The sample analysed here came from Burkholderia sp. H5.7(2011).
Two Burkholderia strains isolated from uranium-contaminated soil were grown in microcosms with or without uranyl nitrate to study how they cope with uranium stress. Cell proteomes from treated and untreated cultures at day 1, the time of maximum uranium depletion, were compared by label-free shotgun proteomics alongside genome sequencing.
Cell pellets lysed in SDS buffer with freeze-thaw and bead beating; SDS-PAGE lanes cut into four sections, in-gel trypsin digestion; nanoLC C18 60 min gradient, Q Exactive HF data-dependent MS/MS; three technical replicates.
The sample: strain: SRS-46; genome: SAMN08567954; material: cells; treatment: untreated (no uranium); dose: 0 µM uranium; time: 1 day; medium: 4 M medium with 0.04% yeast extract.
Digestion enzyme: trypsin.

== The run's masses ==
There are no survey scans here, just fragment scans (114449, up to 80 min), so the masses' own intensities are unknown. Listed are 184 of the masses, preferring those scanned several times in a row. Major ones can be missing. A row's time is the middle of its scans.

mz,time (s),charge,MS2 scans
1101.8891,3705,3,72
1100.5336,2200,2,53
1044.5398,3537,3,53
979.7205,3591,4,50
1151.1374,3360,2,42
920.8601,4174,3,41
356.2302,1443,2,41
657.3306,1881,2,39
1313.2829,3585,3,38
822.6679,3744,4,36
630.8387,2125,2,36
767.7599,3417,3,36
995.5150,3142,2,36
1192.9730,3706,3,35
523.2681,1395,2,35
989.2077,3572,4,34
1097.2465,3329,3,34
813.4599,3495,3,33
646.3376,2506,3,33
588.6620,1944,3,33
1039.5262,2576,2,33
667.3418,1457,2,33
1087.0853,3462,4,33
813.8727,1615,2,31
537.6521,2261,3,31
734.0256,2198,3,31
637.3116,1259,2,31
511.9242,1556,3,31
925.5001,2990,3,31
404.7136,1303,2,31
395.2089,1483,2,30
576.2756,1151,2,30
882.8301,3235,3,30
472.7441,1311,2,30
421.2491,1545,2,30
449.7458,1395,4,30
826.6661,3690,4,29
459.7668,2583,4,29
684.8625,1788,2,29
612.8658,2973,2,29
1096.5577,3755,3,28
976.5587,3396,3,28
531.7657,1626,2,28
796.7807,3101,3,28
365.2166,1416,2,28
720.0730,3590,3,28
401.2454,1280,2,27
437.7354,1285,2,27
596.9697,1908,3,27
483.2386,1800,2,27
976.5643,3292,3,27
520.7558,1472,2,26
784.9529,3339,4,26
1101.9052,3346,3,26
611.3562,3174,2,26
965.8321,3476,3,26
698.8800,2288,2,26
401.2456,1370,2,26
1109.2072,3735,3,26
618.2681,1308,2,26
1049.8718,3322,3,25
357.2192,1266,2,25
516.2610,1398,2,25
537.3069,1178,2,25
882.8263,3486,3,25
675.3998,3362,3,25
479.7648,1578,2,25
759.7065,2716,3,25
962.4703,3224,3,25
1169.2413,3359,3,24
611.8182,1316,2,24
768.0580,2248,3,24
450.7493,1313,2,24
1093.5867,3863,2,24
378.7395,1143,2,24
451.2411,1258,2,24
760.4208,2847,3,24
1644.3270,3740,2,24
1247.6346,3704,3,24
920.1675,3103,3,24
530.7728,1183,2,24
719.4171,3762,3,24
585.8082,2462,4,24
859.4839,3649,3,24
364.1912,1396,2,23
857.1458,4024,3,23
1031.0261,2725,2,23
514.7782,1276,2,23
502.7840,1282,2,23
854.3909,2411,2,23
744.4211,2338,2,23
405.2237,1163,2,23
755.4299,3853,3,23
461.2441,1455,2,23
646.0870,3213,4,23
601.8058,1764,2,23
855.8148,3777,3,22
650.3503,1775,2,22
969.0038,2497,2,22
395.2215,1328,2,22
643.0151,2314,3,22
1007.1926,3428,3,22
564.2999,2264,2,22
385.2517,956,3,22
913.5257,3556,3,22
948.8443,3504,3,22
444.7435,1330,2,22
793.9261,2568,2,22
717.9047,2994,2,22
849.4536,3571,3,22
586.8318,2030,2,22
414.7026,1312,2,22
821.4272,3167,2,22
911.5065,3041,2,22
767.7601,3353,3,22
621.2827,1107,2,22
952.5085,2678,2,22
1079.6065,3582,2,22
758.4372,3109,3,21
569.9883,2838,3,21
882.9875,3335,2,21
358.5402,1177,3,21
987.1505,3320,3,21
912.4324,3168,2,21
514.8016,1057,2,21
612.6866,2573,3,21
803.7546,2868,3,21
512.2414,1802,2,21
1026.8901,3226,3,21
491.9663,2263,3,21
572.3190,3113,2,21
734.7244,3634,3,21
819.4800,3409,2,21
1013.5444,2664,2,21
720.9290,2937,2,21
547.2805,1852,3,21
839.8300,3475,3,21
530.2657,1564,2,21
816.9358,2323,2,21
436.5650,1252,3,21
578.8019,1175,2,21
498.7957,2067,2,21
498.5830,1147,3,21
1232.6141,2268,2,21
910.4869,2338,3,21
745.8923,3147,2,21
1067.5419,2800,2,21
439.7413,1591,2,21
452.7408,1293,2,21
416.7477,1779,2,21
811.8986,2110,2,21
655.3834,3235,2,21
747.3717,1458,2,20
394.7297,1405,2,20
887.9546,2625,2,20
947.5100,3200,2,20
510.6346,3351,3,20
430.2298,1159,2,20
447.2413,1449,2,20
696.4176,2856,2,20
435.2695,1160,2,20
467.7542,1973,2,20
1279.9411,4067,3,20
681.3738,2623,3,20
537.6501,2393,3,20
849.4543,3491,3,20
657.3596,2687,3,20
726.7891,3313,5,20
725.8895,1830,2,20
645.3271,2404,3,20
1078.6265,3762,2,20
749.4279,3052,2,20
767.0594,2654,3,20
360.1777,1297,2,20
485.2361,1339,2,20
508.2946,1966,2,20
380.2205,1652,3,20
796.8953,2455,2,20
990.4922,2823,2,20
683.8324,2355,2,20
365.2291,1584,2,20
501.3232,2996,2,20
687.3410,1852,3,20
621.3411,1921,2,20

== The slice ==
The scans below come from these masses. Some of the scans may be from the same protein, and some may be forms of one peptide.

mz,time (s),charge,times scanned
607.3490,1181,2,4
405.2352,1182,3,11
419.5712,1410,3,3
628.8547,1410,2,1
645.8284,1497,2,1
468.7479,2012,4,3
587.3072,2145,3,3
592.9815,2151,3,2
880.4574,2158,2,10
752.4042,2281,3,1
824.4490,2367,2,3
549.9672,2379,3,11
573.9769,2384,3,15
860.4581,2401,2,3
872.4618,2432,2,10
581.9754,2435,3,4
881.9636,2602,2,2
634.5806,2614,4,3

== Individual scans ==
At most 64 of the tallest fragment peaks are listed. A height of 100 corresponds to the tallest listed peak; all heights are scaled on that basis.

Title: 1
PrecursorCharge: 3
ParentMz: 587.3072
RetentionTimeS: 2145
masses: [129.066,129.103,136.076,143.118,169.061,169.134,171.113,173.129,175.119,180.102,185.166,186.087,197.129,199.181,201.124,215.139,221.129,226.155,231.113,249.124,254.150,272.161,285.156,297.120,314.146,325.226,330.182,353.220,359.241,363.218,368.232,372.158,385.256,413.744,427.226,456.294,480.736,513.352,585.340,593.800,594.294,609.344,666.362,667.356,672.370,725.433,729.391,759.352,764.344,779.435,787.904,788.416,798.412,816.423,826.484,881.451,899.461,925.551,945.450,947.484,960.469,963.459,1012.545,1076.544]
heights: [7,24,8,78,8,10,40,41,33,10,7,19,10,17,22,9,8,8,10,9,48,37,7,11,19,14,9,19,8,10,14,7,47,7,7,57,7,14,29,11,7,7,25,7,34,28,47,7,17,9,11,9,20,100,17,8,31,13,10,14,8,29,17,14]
Fragment assignments:
175.119: y1 +R
385.256: y3 +PI
456.294: y4 +A
585.340: y5 +E
672.370: y6 +S
729.391: y7 +G
816.423: y8 +S
963.459: y9 +M(+15.99)
1076.544: y10 +L
171.113: b2 +GL
272.161: b3 +T
368.232: y3-NH3
798.412: y8-H2O
899.461: y9-CH4SO
945.450: y9-H2O
1012.545: y10-CH4SO
593.800: y11-H2O^2+
594.294: y11-NH3^2+
254.150: b3-H2O
353.220: b4-H2O
666.362: b7-H2O
779.435: b8-H2O
143.118: a2
173.129: TV-CO internal
186.087: GQ internal
197.129: LT-H2O internal
201.124: TV internal
215.139: LT internal
285.156: VGQ internal
314.146: GQQ internal
Peptide: GLTVGQQLM(+15.99)SGSEAPIR
Estimated confidence: 0.99
Source protein: Large ribosomal subunit protein uL2 (rplB, A0A124R6Y8, Burkholderia ubonensis)

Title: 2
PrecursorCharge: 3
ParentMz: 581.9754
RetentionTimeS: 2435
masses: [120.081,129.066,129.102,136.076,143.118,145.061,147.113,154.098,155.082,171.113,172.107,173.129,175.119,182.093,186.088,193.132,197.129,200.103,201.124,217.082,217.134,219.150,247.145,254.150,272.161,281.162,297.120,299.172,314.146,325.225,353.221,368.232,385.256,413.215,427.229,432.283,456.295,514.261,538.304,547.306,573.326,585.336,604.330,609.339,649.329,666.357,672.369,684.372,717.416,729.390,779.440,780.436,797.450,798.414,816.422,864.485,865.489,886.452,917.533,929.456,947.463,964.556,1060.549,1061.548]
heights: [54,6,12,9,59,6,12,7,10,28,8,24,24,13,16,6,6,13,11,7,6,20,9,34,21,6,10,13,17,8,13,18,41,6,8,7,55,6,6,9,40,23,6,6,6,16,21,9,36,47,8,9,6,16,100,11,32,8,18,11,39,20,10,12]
Compared with scan 1, this peptide measures about 16.00 Da lighter. Shared peaks include scan 1's b3, y1, y3, y4, y5, y6, y7 and y8. Shifted by that mass: that scan's y9 to 947.463, y10 to 1060.549.
Fragment assignments:
175.119: y1 +R
385.256: y3 +PI
193.132: y3^2+
456.295: y4 +A
585.336: y5 +E
672.369: y6 +S
729.390: y7 +G
816.422: y8 +S
947.463: y9 +M
1060.549: y10 +L
171.113: b2 +GL
272.161: b3 +T
684.372: b7
797.450: b8 +L
368.232: y3-NH3
798.414: y8-H2O
929.456: y9-H2O
254.150: b3-H2O
353.221: b4-H2O
538.304: b6-H2O
666.357: b7-H2O
779.440: b8-H2O
143.118: a2
145.061: SG internal
173.129: TV-CO internal
186.088: GQ internal
201.124: TV internal
217.082: SE internal
314.146: GQQ internal
413.215: VGQQ internal
427.229: GQQL internal
1061.548: y10 isotope
Peptide: GLTVGQQLMSGSEAPIR
Estimated confidence: 0.99
Source protein: Large ribosomal subunit protein uL2 (rplB, A0A124R6Y8, Burkholderia ubonensis)
Probably co-isolated: QAVFGIDTALK (2+, m/z 581.83): y1 147.113, b2 200.103, b3 299.172, y4 432.283, y5 547.306, y7 717.416, y8 864.485

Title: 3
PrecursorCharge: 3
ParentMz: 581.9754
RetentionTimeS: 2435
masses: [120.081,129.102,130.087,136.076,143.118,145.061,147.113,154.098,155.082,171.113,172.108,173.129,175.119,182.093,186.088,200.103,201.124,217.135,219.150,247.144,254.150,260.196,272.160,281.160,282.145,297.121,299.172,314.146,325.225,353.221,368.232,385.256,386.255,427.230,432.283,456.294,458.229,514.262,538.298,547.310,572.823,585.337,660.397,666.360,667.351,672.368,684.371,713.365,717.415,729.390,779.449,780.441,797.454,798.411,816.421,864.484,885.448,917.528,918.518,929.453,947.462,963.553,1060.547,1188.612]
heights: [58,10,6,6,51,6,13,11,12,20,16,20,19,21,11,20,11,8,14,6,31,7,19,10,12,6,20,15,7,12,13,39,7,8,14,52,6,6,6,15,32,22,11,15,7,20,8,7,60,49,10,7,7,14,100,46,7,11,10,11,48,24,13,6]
Same precursor as scan 2 and at about the same time. Recurring here: that scan's y3, y4, y5, y6, y7, y8, y9 and y10.
Fragment assignments:
175.119: y1 +R
385.256: y3 +PI
456.294: y4 +A
585.337: y5 +E
672.368: y6 +S
729.390: y7 +G
816.421: y8 +S
947.462: y9 +M
1060.547: y10 +L
1188.612: y11 +Q
171.113: b2 +GL
272.160: b3 +T
684.371: b7
797.454: b8 +L
368.232: y3-NH3
798.411: y8-H2O
929.453: y9-H2O
254.150: b3-H2O
353.221: b4-H2O
538.298: b6-H2O
666.360: b7-H2O
779.449: b8-H2O
143.118: a2
145.061: SG internal
173.129: TV-CO internal
186.088: GQ internal
201.124: TV internal
314.146: GQQ internal
427.230: GQQL internal
Peptide: GLTVGQQLMSGSEAPIR
Estimated confidence: 0.99
Source protein: Large ribosomal subunit protein uL2 (rplB, A0A124R6Y8, Burkholderia ubonensis)
Probably co-isolated: QAVFGIDTALK (2+, m/z 581.83): y1 147.113, b2 200.103, y2 260.196, b3 299.172, y4 432.283, y5 547.310, y6 660.397, y7 717.415, y8 864.484, y9 963.553

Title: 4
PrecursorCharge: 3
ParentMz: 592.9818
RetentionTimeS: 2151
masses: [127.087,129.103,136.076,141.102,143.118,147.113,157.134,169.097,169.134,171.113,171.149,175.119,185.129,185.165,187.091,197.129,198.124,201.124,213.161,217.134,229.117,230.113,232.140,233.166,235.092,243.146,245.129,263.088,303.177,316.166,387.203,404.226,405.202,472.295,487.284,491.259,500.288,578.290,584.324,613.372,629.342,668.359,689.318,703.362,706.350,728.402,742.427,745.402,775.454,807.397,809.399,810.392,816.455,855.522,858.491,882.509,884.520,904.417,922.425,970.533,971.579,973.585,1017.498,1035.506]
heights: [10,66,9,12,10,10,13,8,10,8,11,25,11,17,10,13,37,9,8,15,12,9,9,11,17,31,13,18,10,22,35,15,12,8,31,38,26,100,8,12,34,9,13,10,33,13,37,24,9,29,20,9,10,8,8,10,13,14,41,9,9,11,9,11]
Fragment assignments:
175.119: y1 +R
232.140: y2 +G
303.177: y3 +A
404.226: y4 +T
491.259: y5 +S
578.290: y6 +S
706.350: y7 +Q
807.397: y8 +T
922.425: y9 +D
1035.506: y10 +L
243.146: b2 +(+57.02)-GK
629.342: b6
742.427: b7 +L
970.533: b9 +LD
387.203: y4-NH3
689.318: y7-NH3
904.417: y9-H2O
1017.498: y10-H2O
157.134: AL-CO internal
185.129: AL internal
201.124: LD-CO internal
217.134: PF-CO internal
229.117: LD internal
230.113: TQ internal
245.129: PF internal
316.166: PFA internal
500.288: PFAAL internal
613.372: PFAALL internal
Peptide: (+57.02)-GKPFAALLDTQSSTAGR
Estimated confidence: 0.45
Also possible: GK(+57.02)PFAALLDTQSSTAGR (confidence 0.20)
Source protein: Large ribosomal subunit protein uL2 (rplB, A0A124R6Y8, Burkholderia ubonensis), if the peptide is right

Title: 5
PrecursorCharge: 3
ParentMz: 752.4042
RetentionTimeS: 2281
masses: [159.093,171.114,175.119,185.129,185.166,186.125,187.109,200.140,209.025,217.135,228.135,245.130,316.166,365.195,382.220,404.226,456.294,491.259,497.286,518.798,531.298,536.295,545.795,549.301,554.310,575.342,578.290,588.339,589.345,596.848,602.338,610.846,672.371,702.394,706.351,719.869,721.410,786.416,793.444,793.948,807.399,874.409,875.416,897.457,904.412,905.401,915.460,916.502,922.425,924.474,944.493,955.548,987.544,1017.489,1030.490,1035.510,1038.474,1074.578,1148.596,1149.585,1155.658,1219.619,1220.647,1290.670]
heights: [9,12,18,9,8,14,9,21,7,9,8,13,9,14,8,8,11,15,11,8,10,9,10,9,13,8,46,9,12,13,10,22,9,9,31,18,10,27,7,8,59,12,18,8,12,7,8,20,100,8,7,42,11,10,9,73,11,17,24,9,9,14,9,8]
Fragment assignments:
175.119: y1 +R
404.226: y4 +TAG
491.259: y5 +S
578.290: y6 +S
706.351: y7 +Q
807.399: y8 +T
922.425: y9 +D
1035.510: y10 +L
1148.596: y11 +L
1290.670: y13 +AA
228.135: b2 +NL
365.195: b3 +H
536.295: b4 +K(+43.01)
721.410: b6 +GK
554.310: b10^2+
610.846: b11^2+ +L
904.412: y9-H2O
905.401: y9-NH3
545.795: b10-NH3^2+
602.338: b11-NH3^2+
200.140: a2
185.129: AL internal
186.125: GK internal
217.135: PF-CO internal
245.130: PF internal
316.166: PFA internal
Peptide: NLHK(+43.01)GKPFAALLDTQSSTAGR
Estimated confidence: 0.70
Also possible: NLHKGK(+43.01)PFAALLDTQSSTAGR (confidence 0.15)
Source protein: Large ribosomal subunit protein uL2 (rplB, A0A124R6Y8, Burkholderia ubonensis)

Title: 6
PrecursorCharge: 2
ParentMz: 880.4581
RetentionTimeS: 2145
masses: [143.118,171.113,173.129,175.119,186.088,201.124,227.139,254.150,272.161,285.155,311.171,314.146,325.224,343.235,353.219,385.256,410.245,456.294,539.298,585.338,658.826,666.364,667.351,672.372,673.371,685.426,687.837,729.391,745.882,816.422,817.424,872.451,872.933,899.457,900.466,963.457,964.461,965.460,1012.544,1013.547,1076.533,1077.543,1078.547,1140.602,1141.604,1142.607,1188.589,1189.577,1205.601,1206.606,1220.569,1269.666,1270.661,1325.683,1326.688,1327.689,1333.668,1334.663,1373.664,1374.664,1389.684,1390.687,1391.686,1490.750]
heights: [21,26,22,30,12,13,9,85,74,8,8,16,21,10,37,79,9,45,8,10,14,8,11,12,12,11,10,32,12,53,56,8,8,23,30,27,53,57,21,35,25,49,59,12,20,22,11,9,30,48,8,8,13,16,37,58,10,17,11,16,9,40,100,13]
Same neutral mass as scan 1, in a different charge state and at about the same time. The peaks in common include that scan's y3, y4, y5, y6, y7, y8, y9 and y10.
Fragment assignments:
175.119: y1 +R
385.256: y3 +PI
456.294: y4 +A
585.338: y5 +E
672.372: y6 +S
729.391: y7 +G
816.422: y8 +S
963.457: y9 +M(+15.99)
1076.533: y10 +L
1389.684: y13 +GQQ
171.113: b2 +GL
272.161: b3 +T
899.457: y9-CH4SO
1012.544: y10-CH4SO
1140.602: y11-CH4SO
1325.683: y13-CH4SO
254.150: b3-H2O
353.219: b4-H2O
666.364: b7-H2O
143.118: a2
285.155: VGQ internal
314.146: GQQ internal
817.424: y8 isotope
Peptide: GLTVGQQLM(+15.99)SGSEAPIR
Estimated confidence: 0.99
Source protein: Large ribosomal subunit protein uL2 (rplB, A0A124R6Y8, Burkholderia ubonensis)

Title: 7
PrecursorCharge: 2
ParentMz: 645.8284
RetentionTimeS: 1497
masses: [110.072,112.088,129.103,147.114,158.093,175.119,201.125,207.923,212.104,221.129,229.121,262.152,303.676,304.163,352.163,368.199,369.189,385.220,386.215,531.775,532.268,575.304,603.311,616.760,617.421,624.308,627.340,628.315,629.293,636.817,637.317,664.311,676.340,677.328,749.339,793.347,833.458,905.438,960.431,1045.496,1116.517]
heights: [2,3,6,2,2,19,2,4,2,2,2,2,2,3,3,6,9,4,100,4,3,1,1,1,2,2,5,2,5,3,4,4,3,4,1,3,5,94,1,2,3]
Fragment assignments:
175.119: y1 +R
386.215: y3 +PN
664.311: y5 +YD
793.347: y6 +E
531.775: y8^2+ +RL
229.121: b2 +VE
385.220: b3 +R
627.340: b5 +LE
905.438: b7 +YD
1116.517: b9 +PN
158.093: y1-NH3
369.189: y3-NH3
1045.496: y8-NH3
368.199: b3-NH3
201.125: a2
636.817: precursor-H2O^2+
637.317: precursor-NH3^2+
212.104: PN internal
112.088: imm R-NH3
Peptide: VERLEYDPNR
Estimated confidence: 0.99
Source protein: Large ribosomal subunit protein uL2 (rplB, A0A124R6Y8, Burkholderia ubonensis)

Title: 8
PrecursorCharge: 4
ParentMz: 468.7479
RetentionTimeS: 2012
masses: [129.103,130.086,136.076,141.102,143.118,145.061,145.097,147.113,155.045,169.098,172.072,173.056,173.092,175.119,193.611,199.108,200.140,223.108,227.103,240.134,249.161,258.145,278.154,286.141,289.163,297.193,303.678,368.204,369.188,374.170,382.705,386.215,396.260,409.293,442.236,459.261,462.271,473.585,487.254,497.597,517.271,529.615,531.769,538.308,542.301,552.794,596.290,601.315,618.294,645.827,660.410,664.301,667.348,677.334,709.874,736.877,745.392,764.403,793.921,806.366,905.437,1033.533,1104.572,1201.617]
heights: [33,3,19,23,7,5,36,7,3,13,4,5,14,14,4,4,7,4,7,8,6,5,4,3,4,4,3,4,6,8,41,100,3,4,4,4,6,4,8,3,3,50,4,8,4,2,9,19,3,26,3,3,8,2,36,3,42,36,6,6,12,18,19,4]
Compared with scan 7, the neutral mass is about 581.32 Da heavier. Recurring here: that scan's y1, y3, y5 and y8^2+.
Fragment assignments:
175.119: y1 +R
289.163: y2 +N
386.215: y3 +P
193.611: y3^2+
664.301: y5 +YD
531.769: y8^2+ +RLE
596.290: y9^2+ +E
645.827: y10^2+ +V
709.874: y11^2+ +K
473.585: y11^3+
745.392: y12^2+ +A
793.921: y13^2+ +P
529.615: y13^3+
173.056: b2 +DG
286.141: b3 +I
368.204: y3-H2O
369.188: y3-NH3
736.877: y12-NH3^2+
155.045: b2-H2O
145.061: a2
258.145: a3
141.102: PA-CO internal
169.098: PA internal
200.140: AK internal
297.193: PAK internal
396.260: PAKV internal
136.076: imm Y
Peptide: DGIPAKVERLEYDPNR
Estimated confidence: 0.99
Source protein: Large ribosomal subunit protein uL2 (rplB, A0A124R6Y8, Burkholderia ubonensis)

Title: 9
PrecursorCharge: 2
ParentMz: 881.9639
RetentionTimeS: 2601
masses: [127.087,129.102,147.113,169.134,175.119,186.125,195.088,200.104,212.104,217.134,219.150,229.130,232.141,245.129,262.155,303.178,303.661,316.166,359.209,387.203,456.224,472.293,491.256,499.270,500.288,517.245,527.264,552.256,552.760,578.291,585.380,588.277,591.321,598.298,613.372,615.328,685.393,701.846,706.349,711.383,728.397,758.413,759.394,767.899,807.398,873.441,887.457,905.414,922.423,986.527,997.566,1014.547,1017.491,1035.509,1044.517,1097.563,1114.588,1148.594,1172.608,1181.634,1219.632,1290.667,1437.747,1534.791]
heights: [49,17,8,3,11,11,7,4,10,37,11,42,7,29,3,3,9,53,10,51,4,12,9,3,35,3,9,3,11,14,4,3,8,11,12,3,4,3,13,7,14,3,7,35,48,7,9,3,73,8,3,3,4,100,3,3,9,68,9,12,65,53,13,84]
Fragment assignments:
175.119: y1 +R
232.141: y2 +G
303.178: y3 +A
491.256: y5 +ST
578.291: y6 +S
706.349: y7 +Q
807.398: y8 +T
922.423: y9 +D
1035.509: y10 +L
1148.594: y11 +L
1219.632: y12 +A
1290.667: y13 +A
1437.747: y14 +F
1534.791: y15 +P
767.899: y15^2+
229.130: b2 +GK(+43.01)
615.328: b6
387.203: y4-NH3
1017.491: y10-H2O
212.104: b2-NH3
456.224: b4-NH3
527.264: b5-NH3
598.298: b6-NH3
711.383: b7-NH3
873.441: precursor-NH3^2+
217.134: PF-CO internal
245.129: PF internal
316.166: PFA internal
500.288: PFAAL internal
613.372: PFAALL internal
Peptide: GK(+43.01)PFAALLDTQSSTAGR
Estimated confidence: 0.80
Also possible: (+43.01)-GKPFAALLDTQSSTAGR (confidence 0.05)
Source protein: Large ribosomal subunit protein uL2 (rplB, A0A124R6Y8, Burkholderia ubonensis)

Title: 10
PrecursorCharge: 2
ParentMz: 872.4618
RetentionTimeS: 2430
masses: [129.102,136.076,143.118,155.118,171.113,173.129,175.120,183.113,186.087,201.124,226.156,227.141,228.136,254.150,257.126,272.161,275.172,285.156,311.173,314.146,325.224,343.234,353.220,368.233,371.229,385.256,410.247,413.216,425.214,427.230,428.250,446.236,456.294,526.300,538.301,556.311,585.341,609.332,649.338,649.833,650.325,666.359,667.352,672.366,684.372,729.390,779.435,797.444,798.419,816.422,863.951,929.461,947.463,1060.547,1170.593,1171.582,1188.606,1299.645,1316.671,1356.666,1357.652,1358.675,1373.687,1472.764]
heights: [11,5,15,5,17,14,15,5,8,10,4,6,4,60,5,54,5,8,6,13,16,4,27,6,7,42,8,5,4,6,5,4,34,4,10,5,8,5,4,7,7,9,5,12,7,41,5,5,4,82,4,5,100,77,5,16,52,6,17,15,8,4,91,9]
Same neutral mass as scan 2, at another charge and at about the same time. The peaks in common include that scan's y3, y4, y5, y6, y7, y8, y9 and y10.
Fragment assignments:
175.120: y1 +R
385.256: y3 +PI
456.294: y4 +A
585.341: y5 +E
672.366: y6 +S
729.390: y7 +G
816.422: y8 +S
947.463: y9 +M
1060.547: y10 +L
1188.606: y11 +Q
1316.671: y12 +Q
1373.687: y13 +G
1472.764: y14 +V
171.113: b2 +GL
272.161: b3 +T
371.229: b4 +V
428.250: b5 +G
556.311: b6 +Q
684.372: b7 +Q
368.233: y3-NH3
798.419: y8-H2O
929.461: y9-H2O
1170.593: y11-H2O
1171.582: y11-NH3
1299.645: y12-NH3
649.833: y12-H2O^2+
650.325: y12-NH3^2+
1356.666: y13-NH3
254.150: b3-H2O
353.220: b4-H2O
538.301: b6-H2O
666.359: b7-H2O
779.435: b8-H2O
143.118: a2
343.234: a4
863.951: precursor-NH3^2+
173.129: TV-CO internal
183.113: TV-H2O internal
186.087: GQ internal
201.124: TV internal
257.126: QQ internal
285.156: VGQ internal
314.146: GQQ internal
413.216: VGQQ internal
427.230: GQQL internal
Peptide: GLTVGQQLMSGSEAPIR
Estimated confidence: 0.99
Source protein: Large ribosomal subunit protein uL2 (rplB, A0A124R6Y8, Burkholderia ubonensis)

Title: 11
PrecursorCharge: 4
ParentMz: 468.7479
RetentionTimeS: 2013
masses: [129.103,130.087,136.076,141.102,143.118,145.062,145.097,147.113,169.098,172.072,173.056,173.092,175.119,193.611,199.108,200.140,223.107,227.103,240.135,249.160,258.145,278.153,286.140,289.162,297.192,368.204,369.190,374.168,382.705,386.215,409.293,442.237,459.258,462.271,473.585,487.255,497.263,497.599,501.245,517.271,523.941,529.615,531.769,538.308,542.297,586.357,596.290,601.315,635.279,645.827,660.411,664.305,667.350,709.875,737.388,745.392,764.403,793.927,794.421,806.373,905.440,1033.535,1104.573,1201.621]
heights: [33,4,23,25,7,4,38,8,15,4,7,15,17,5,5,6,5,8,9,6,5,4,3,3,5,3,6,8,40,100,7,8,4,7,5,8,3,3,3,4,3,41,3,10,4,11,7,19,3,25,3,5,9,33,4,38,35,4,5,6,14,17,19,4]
The same precursor as scan 8 and at about the same time. Recurring here: that scan's y5, y8^2+, y9^2+, y10^2+, y11^2+, y11^3+, y12^2+ and y13^3+.
Fragment assignments:
175.119: y1 +R
289.162: y2 +N
386.215: y3 +P
193.611: y3^2+
501.245: y4 +D
664.305: y5 +Y
531.769: y8^2+ +RLE
596.290: y9^2+ +E
645.827: y10^2+ +V
709.875: y11^2+ +K
473.585: y11^3+
745.392: y12^2+ +A
497.263: y12^3+
529.615: y13^3+ +P
173.056: b2 +DG
286.140: b3 +I
368.204: y3-H2O
369.190: y3-NH3
145.062: a2
258.145: a3
141.102: PA-CO internal
169.098: PA internal
200.140: AK internal
297.192: PAK internal
136.076: imm Y
497.599: y12^3+ isotope
Peptide: DGIPAKVERLEYDPNR
Estimated confidence: 0.99
Source protein: Large ribosomal subunit protein uL2 (rplB, A0A124R6Y8, Burkholderia ubonensis)

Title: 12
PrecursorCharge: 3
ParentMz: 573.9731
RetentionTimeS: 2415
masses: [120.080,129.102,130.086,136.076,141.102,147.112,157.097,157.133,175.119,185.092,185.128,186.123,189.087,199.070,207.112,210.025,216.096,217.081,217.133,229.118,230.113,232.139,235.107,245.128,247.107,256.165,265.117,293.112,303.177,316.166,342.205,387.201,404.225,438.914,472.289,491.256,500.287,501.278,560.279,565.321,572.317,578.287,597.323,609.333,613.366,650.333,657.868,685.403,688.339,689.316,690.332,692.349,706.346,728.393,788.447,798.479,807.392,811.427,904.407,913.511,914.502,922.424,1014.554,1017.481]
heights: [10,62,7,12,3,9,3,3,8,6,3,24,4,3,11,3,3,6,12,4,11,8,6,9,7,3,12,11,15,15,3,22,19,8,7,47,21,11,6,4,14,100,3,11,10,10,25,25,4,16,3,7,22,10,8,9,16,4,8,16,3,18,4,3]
Fragment assignments:
175.119: y1 +R
232.139: y2 +G
303.177: y3 +A
404.225: y4 +T
491.256: y5 +S
578.287: y6 +S
706.346: y7 +Q
807.392: y8 +T
922.424: y9 +D
186.123: b2 +GK
501.278: b5 +PFA
572.317: b6 +A
685.403: b7 +L
798.479: b8 +L
913.511: b9 +D
1014.554: b10 +T
387.201: y4-NH3
560.279: y6-H2O
688.339: y7-H2O
689.316: y7-NH3
904.407: y9-H2O
207.112: b4-NH3^2+
650.333: b13-NH3^2+
157.133: AL-CO internal
185.128: AL internal
189.087: ST internal
199.070: DT-H2O internal
216.096: QS internal
217.081: DT internal
217.133: PF-CO internal
229.118: LD internal
230.113: TQ internal
245.128: PF internal
256.165: AAL internal
316.166: PFA internal
500.287: PFAAL internal
613.366: PFAALL internal
120.080: imm F
Peptide: GKPFAALLDTQSSTAGR
Estimated confidence: 0.99
Source protein: Large ribosomal subunit protein uL2 (rplB, A0A124R6Y8, Burkholderia ubonensis)

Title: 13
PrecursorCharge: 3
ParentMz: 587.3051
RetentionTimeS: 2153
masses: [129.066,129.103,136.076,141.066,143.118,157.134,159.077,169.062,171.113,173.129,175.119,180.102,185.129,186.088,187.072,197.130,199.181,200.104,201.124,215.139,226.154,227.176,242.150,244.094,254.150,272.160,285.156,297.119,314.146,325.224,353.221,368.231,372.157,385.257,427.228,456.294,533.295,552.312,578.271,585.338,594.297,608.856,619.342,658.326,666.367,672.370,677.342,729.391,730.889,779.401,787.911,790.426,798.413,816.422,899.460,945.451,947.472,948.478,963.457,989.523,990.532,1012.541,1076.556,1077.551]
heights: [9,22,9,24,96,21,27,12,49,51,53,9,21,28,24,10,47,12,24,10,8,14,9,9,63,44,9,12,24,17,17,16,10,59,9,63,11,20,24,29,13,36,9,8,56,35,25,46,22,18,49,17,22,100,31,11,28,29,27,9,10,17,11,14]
Same precursor as scan 1 and at about the same time. Recurring here: that scan's y1, y3, y4, y5, y6, y7, y8 and y9.
Fragment assignments:
175.119: y1 +R
385.257: y3 +PI
456.294: y4 +A
585.338: y5 +E
672.370: y6 +S
729.391: y7 +G
816.422: y8 +S
963.457: y9 +M(+15.99)
171.113: b2 +GL
272.160: b3 +T
368.231: y3-NH3
798.413: y8-H2O
899.460: y9-CH4SO
945.451: y9-H2O
1012.541: y10-CH4SO
594.297: y11-NH3^2+
658.326: y12-NH3^2+
254.150: b3-H2O
353.221: b4-H2O
143.118: a2
173.129: TV-CO internal
186.088: GQ internal
197.130: LT-H2O internal
201.124: TV internal
215.139: LT internal
242.150: QL internal
285.156: VGQ internal
314.146: GQQ internal
427.228: GQQL internal
Peptide: GLTVGQQLM(+15.99)SGSEAPIR
Estimated confidence: 0.99
Source protein: Large ribosomal subunit protein uL2 (rplB, A0A124R6Y8, Burkholderia ubonensis)

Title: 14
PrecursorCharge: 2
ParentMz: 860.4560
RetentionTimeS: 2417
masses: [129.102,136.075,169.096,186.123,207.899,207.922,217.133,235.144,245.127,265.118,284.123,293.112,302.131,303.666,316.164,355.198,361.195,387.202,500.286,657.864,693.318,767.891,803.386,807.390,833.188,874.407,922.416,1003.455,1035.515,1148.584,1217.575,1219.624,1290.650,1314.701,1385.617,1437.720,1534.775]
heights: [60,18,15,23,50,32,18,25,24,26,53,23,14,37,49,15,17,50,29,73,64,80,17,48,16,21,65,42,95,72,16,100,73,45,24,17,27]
Same neutral mass as scan 12, at another charge and at about the same time. The peaks in common include that scan's b2, y8 and y9.
Fragment assignments:
807.390: y8
922.416: y9 +D
1148.584: y11 +LL
1219.624: y12 +A
1290.650: y13 +A
1437.720: y14 +F
1534.775: y15 +P
767.891: y15^2+
186.123: b2 +GK
169.096: b2-NH3
217.133: PF-CO internal
245.127: PF internal
316.164: PFA internal
387.202: PFAA internal
500.286: PFAAL internal
Peptide: GKPFAALLDTQSSTAGR
Estimated confidence: 0.99
Source protein: Large ribosomal subunit protein uL2 (rplB, A0A124R6Y8, Burkholderia ubonensis)

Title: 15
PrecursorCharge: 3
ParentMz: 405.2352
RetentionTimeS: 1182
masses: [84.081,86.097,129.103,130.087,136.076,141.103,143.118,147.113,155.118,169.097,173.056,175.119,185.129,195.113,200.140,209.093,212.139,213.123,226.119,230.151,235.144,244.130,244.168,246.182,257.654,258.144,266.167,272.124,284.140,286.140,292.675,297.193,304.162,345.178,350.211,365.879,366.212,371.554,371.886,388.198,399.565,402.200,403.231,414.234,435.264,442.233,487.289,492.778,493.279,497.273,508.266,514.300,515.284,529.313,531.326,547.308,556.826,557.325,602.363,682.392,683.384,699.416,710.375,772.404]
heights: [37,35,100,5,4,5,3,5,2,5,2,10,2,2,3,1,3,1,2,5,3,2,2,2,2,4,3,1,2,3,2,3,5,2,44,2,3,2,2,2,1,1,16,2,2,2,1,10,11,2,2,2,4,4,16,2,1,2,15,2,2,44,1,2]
Fragment assignments:
175.119: y1 +R
304.162: y2 +E
403.231: y3 +V
531.326: y4 +K
266.167: y4^2+
602.363: y5 +A
699.416: y6 +P
350.211: y6^2+
435.264: y8^2+ +GI
492.778: y9^2+ +D
556.826: y10^2+ +K
371.554: y10^3+
230.151: b2 +TK
345.178: b3 +D
402.200: b4 +G
515.284: b5 +I
258.144: b5^2+
514.300: y4-NH3
257.654: y4-NH3^2+
682.392: y6-NH3
212.139: b2-H2O
213.123: b2-NH3
497.273: b5-H2O
487.289: a5
141.103: PA-CO internal
169.097: PA internal
173.056: DG internal
200.140: AK internal
244.130: KD internal
286.140: DGI internal
297.193: PAK internal
414.234: KDGI internal
84.081: imm K-NH3
86.097: imm L/I
371.886: y10^3+ isotope
493.279: y9^2+ isotope
Peptide: TKDGIPAKVER
Estimated confidence: 0.99
Source protein: Large ribosomal subunit protein uL2 (rplB, A0A124R6Y8, Burkholderia ubonensis)

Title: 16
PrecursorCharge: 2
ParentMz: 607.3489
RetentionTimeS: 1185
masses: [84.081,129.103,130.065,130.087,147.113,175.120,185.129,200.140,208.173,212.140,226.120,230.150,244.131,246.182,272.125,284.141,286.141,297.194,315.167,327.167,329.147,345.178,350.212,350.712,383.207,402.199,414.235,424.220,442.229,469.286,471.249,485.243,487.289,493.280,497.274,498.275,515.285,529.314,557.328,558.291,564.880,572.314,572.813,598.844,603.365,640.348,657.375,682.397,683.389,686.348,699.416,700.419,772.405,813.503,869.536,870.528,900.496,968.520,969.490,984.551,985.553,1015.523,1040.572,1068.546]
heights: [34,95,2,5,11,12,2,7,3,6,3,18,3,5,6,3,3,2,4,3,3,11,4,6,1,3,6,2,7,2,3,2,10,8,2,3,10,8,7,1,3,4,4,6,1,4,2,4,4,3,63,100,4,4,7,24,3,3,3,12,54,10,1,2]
Same neutral mass as scan 15, in a different charge state and at about the same time. The peaks in common include that scan's b2, b3, b4, b5, y1, y6 and y6^2+.
Fragment assignments:
175.120: y1 +R
699.416: y6
350.212: y6^2+
984.551: y9 +DGI
230.150: b2 +TK
345.178: b3 +D
402.199: b4 +G
515.285: b5 +I
682.397: y6-NH3
212.140: b2-H2O
327.167: b3-H2O
497.274: b5-H2O
487.289: a5
286.141: DGI internal
297.194: PAK internal
414.235: KDGI internal
84.081: imm K-NH3
Peptide: TKDGIPAKVER
Estimated confidence: 0.99
Source protein: Large ribosomal subunit protein uL2 (rplB, A0A124R6Y8, Burkholderia ubonensis)

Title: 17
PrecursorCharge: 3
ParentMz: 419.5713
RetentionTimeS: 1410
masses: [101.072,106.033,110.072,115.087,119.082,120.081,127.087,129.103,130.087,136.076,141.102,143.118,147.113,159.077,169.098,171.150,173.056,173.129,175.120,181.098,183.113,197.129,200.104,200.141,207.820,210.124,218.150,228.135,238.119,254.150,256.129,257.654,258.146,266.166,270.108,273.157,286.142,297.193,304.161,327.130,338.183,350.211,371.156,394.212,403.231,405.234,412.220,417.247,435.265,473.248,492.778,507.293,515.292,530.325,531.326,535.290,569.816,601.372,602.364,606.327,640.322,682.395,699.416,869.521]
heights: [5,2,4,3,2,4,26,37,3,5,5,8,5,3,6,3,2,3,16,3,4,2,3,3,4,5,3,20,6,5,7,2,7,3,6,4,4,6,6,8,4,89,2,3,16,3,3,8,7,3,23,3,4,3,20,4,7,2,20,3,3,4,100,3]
Against scan 15, the neutral mass is about 43.01 Da heavier. Shared peaks include that scan's y3, y4, y4^2+, y5, y6, y6^2+, y8^2+ and y9^2+. Moved by the same mass: that scan's b2 to 273.157.
Fragment assignments:
175.120: y1 +R
304.161: y2 +E
403.231: y3 +V
531.326: y4 +K
266.166: y4^2+
602.364: y5 +A
699.416: y6 +P
350.211: y6^2+
869.521: y8 +GI
435.265: y8^2+
492.778: y9^2+ +D
273.157: b2 +TK(+43.01)
257.654: y4-NH3^2+
682.395: y6-NH3
569.816: y10-NH3^2+
256.129: b2-NH3
371.156: b3-NH3
141.102: PA-CO internal
169.098: PA internal
173.056: DG internal
200.141: AK internal
286.142: DGI internal
297.193: PAK internal
Peptide: TK(+43.01)DGIPAKVER
Estimated confidence: 0.75
Also possible: (+43.01)-TKDGIPAKVER (confidence 0.10)
Source protein: Large ribosomal subunit protein uL2 (rplB, A0A124R6Y8, Burkholderia ubonensis)

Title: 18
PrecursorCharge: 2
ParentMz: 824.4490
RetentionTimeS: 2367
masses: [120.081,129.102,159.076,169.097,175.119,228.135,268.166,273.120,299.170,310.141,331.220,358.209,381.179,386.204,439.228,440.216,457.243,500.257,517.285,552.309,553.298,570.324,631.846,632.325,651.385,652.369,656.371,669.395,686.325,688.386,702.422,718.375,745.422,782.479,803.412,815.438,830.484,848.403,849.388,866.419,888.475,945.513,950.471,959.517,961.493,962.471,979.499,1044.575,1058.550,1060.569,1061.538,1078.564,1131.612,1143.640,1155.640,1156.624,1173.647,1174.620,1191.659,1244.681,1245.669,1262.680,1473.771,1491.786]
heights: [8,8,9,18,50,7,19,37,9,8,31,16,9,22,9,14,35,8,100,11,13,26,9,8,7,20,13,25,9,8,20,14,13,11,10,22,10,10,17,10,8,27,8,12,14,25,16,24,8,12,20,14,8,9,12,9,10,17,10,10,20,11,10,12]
Fragment assignments:
175.119: y1 +R
331.220: y2 +R
517.285: y4 +GE
866.419: y7 +YAD
979.499: y8 +L
1078.564: y9 +V
1191.659: y10 +L
1262.680: y11 +A
631.846: y11^2+
688.386: y12^2+ +I
159.076: b2 +SA
273.120: b3 +N
386.204: b4 +I
457.243: b5 +A
570.324: b6 +L
669.395: b7 +V
782.479: b8 +L
1131.612: b11 +YAD
1473.771: b14 +GER
500.257: y4-NH3
686.325: y6-NH3
848.403: y7-H2O
849.388: y7-NH3
961.493: y8-H2O
962.471: y8-NH3
1061.538: y9-NH3
1173.647: y10-H2O
1174.620: y10-NH3
1244.681: y11-H2O
1245.669: y11-NH3
439.228: b5-H2O
440.216: b5-NH3
552.309: b6-H2O
553.298: b6-NH3
651.385: b7-H2O
652.369: b7-NH3
358.209: a4
815.438: precursor-H2O^2+
228.135: NI internal
299.170: ANI internal
Peptide: SANIALVLYADGERR
Estimated confidence: 0.99
Source protein: Large ribosomal subunit protein uL2 (rplB, A0A124R6Y8, Burkholderia ubonensis)

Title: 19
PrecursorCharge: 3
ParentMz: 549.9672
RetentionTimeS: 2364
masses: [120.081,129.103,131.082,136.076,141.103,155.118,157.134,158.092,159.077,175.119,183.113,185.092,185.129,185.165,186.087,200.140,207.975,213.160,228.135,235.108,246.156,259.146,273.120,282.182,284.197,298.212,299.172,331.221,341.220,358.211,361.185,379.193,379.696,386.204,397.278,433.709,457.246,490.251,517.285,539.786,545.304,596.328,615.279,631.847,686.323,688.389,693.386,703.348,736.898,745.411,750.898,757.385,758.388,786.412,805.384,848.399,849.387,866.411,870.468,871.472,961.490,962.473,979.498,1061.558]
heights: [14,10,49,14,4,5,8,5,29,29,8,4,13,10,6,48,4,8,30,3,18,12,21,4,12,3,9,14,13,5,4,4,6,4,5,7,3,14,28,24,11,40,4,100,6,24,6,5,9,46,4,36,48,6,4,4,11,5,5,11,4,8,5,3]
The same neutral mass as scan 18, in a different charge state and at about the same time. Shared peaks include scan 18's b5, y1, y2, y4, y7, y8, y11^2+ and y12^2+.
Fragment assignments:
175.119: y1 +R
331.221: y2 +R
517.285: y4 +GE
259.146: y4^2+
703.348: y6 +AD
866.411: y7 +Y
433.709: y7^2+
979.498: y8 +L
490.251: y8^2+
539.786: y9^2+ +V
596.328: y10^2+ +L
631.847: y11^2+ +A
688.389: y12^2+ +I
745.411: y13^2+ +N
159.077: b2 +SA
273.120: b3 +N
386.204: b4 +I
457.246: b5 +A
158.092: y1-NH3
615.279: y5-NH3
686.323: y6-NH3
848.399: y7-H2O
849.387: y7-NH3
961.490: y8-H2O
962.473: y8-NH3
736.898: y13-NH3^2+
131.082: a2
358.211: a4
157.134: IA-CO internal
185.129: IA internal
185.165: LV-CO internal
186.087: AN internal
200.140: NI-CO internal
213.160: LV internal
228.135: NI internal
235.108: YA internal
284.197: ALV internal
298.212: IAL internal
299.172: ANI internal
397.278: IALV internal
136.076: imm Y
Peptide: SANIALVLYADGERR
Estimated confidence: 0.99
Source protein: Large ribosomal subunit protein uL2 (rplB, A0A124R6Y8, Burkholderia ubonensis)

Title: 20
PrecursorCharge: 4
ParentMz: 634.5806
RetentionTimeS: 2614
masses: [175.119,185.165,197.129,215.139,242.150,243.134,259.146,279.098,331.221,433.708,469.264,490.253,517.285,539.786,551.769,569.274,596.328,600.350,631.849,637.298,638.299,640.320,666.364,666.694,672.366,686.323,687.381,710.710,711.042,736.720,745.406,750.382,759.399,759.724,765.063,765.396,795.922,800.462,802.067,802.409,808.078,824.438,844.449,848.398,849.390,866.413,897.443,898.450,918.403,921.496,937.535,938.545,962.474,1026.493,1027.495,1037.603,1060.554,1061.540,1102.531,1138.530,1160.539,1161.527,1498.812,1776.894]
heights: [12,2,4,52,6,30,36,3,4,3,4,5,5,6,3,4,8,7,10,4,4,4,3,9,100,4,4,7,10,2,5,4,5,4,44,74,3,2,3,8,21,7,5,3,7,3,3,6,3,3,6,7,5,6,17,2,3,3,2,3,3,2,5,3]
Compared with scan 18, this peptide measures about 887.41 Da heavier. The peaks in common include that scan's y1, y2, y4, y7 and y11^2+. Moved by the same mass: scan 18's b3 to 1160.539 (b10 here).
Fragment assignments:
175.119: y1 +R
331.221: y2 +R
517.285: y4 +GE
259.146: y4^2+
866.413: y7 +YAD
433.708: y7^2+
490.253: y8^2+ +L
539.786: y9^2+ +V
596.328: y10^2+ +L
631.849: y11^2+ +A
745.406: y13^2+ +NI
824.438: y15^2+ +SA
672.366: y18^3+ +PNR
710.710: y19^3+ +D
765.063: y20^3+ +Y
808.078: y21^3+ +E
243.134: b2 +LE
1160.539: b10
686.323: y6-NH3
848.398: y7-H2O
849.390: y7-NH3
962.474: y8-NH3
1060.554: y9-H2O
1061.540: y9-NH3
215.139: a2
279.098: YD internal
640.320: PNRSAN internal
711.042: y19^3+ isotope
765.396: y20^3+ isotope
Peptide: LEYDPNRSANIALVLYADGERR
Estimated confidence: 0.99
Source protein: Large ribosomal subunit protein uL2 (rplB, A0A124R6Y8, Burkholderia ubonensis)

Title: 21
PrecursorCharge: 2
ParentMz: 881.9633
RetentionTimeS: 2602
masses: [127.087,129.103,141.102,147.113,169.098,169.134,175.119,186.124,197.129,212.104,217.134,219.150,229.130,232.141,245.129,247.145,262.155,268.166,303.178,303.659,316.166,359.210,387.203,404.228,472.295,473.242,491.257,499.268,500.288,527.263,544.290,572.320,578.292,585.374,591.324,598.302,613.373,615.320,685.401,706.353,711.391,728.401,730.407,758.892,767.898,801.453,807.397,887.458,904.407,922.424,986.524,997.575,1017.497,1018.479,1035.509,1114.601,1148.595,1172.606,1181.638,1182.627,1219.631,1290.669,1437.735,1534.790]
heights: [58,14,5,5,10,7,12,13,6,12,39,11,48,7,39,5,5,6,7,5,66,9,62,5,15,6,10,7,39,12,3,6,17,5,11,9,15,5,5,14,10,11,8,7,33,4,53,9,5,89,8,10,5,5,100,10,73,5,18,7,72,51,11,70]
Relative to scan 12, this peptide measures about 43.01 Da heavier. Shared peaks include that scan's y2, y3, y4, y5, y6, y7, y8 and y9. Shifted by that mass: scan 12's b5 to 544.290, b6 to 615.320.
Fragment assignments:
175.119: y1 +R
232.141: y2 +G
303.178: y3 +A
404.228: y4 +T
491.257: y5 +S
578.292: y6 +S
706.353: y7 +Q
807.397: y8 +T
922.424: y9 +D
1035.509: y10 +L
1148.595: y11 +L
1219.631: y12 +A
1290.669: y13 +A
1437.735: y14 +F
1534.790: y15 +P
767.898: y15^2+
229.130: b2 +GK(+43.01)
544.290: b5 +PFA
615.320: b6 +A
387.203: y4-NH3
904.407: y9-H2O
1017.497: y10-H2O
1018.479: y10-NH3
758.892: y15-H2O^2+
212.104: b2-NH3
527.263: b5-NH3
598.302: b6-NH3
711.391: b7-NH3
217.134: PF-CO internal
245.129: PF internal
316.166: PFA internal
500.288: PFAAL internal
613.373: PFAALL internal
Peptide: GK(+43.01)PFAALLDTQSSTAGR
Estimated confidence: 0.50
Also possible: (+43.01)-GKPFAALLDTQSSTAGR (confidence 0.40)
Source protein: Large ribosomal subunit protein uL2 (rplB, A0A124R6Y8, Burkholderia ubonensis)

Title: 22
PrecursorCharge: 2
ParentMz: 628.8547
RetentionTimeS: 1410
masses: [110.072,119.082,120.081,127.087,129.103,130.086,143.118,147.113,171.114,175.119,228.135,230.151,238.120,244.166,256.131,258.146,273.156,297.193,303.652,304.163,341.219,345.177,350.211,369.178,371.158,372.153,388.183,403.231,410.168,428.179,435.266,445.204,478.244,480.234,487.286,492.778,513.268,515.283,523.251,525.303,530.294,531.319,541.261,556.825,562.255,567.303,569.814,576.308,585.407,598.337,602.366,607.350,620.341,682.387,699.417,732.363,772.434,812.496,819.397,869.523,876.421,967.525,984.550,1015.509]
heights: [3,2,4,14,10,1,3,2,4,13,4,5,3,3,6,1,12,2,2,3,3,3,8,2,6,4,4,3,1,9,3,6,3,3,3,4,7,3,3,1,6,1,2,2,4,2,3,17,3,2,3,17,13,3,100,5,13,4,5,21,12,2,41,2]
Compared with scan 15, the neutral mass is about 43.01 Da heavier. Recurring here: that scan's y2, y3, y4, y5, y6, y6^2+, y8^2+ and y9^2+. Shifted by that mass: that scan's b2 to 273.156, b3 to 388.183, b4 to 445.204.
Fragment assignments:
175.119: y1 +R
304.163: y2 +E
403.231: y3 +V
531.319: y4 +K
602.366: y5 +A
699.417: y6 +P
350.211: y6^2+
812.496: y7 +I
869.523: y8 +G
435.266: y8^2+
984.550: y9 +D
492.778: y9^2+
273.156: b2 +TK(+43.01)
388.183: b3 +D
445.204: b4 +G
682.387: y6-NH3
967.525: y9-NH3
569.814: y10-NH3^2+
256.131: b2-NH3
371.158: b3-NH3
428.179: b4-NH3
541.261: b5-NH3
620.341: precursor-NH3^2+
143.118: GI-CO internal
171.114: GI internal
297.193: PAK internal
525.303: PAKVE internal
Peptide: TK(+43.01)DGIPAKVER
Estimated confidence: 0.60
Also possible: (+43.01)-TKDGIPAKVER (confidence 0.25)
Source protein: Large ribosomal subunit protein uL2 (rplB, A0A124R6Y8, Burkholderia ubonensis)

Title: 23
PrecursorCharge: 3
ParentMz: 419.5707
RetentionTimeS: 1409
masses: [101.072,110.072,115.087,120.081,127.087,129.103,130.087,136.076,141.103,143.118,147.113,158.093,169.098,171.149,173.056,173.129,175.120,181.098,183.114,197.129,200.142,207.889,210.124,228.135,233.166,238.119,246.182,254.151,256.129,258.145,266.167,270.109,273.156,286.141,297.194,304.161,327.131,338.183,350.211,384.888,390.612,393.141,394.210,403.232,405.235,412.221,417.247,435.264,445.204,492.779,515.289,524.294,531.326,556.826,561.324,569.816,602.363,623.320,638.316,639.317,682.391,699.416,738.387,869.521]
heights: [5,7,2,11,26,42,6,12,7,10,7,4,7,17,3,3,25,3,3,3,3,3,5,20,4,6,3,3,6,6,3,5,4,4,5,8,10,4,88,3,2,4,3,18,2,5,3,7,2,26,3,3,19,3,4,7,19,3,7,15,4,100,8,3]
Fragment assignments:
175.120: y1 +R
304.161: y2 +E
403.232: y3 +V
531.326: y4 +K
266.167: y4^2+
602.363: y5 +A
699.416: y6 +P
350.211: y6^2+
869.521: y8 +GI
435.264: y8^2+
492.779: y9^2+ +D
556.826: y10^2+ +K
273.156: b2 +(+43.01)-TK
445.204: b4 +DG
158.093: y1-NH3
682.391: y6-NH3
256.129: b2-NH3
638.316: b6-NH3
141.103: PA-CO internal
169.098: PA internal
173.056: DG internal
286.141: DGI internal
297.194: PAK internal
Peptide: (+43.01)-TKDGIPAKVER
Estimated confidence: 0.45
Also possible: TK(+43.01)DGIPAKVER (confidence 0.45)
Source protein: Large ribosomal subunit protein uL2 (rplB, A0A124R6Y8, Burkholderia ubonensis)

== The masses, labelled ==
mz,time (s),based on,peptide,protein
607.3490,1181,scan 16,TKDGIPAKVER,rplB
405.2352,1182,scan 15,TKDGIPAKVER,rplB
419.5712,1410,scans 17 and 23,TK(+43.01)DGIPAKVER (site uncertain),rplB
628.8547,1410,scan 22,TK(+43.01)DGIPAKVER (site uncertain),rplB
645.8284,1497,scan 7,VERLEYDPNR,rplB
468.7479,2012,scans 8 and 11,DGIPAKVERLEYDPNR,rplB
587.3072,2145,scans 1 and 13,GLTVGQQLM(+15.99)SGSEAPIR,rplB
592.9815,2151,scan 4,(+57.02)-GKPFAALLDTQSSTAGR (only a guess),"rplB, if the peptide is right"
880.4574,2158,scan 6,GLTVGQQLM(+15.99)SGSEAPIR,rplB
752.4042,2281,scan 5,NLHK(+43.01)GKPFAALLDTQSSTAGR (site uncertain),rplB
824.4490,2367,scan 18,SANIALVLYADGERR,rplB
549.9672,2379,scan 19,SANIALVLYADGERR,rplB
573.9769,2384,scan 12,GKPFAALLDTQSSTAGR,rplB
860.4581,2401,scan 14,GKPFAALLDTQSSTAGR,rplB
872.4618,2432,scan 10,GLTVGQQLMSGSEAPIR,rplB
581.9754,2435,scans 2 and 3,GLTVGQQLMSGSEAPIR,rplB
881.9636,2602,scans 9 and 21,GK(+43.01)PFAALLDTQSSTAGR (site uncertain),rplB
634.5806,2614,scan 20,LEYDPNRSANIALVLYADGERR,rplB

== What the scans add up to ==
- Scans 1, 2, 3, 5, 6, 7, 8, 9, 10, 11, 12, 13, 14, 15, 16, 17, 18, 19, 20, 21, 22 and 23: 8 peptides of Large ribosomal subunit protein uL2 (rplB, A0A124R6Y8, Burkholderia ubonensis). These scans cover residues 23-43, 70-102 and 109-125 of its 275 residues. Scan 4 may belong here too.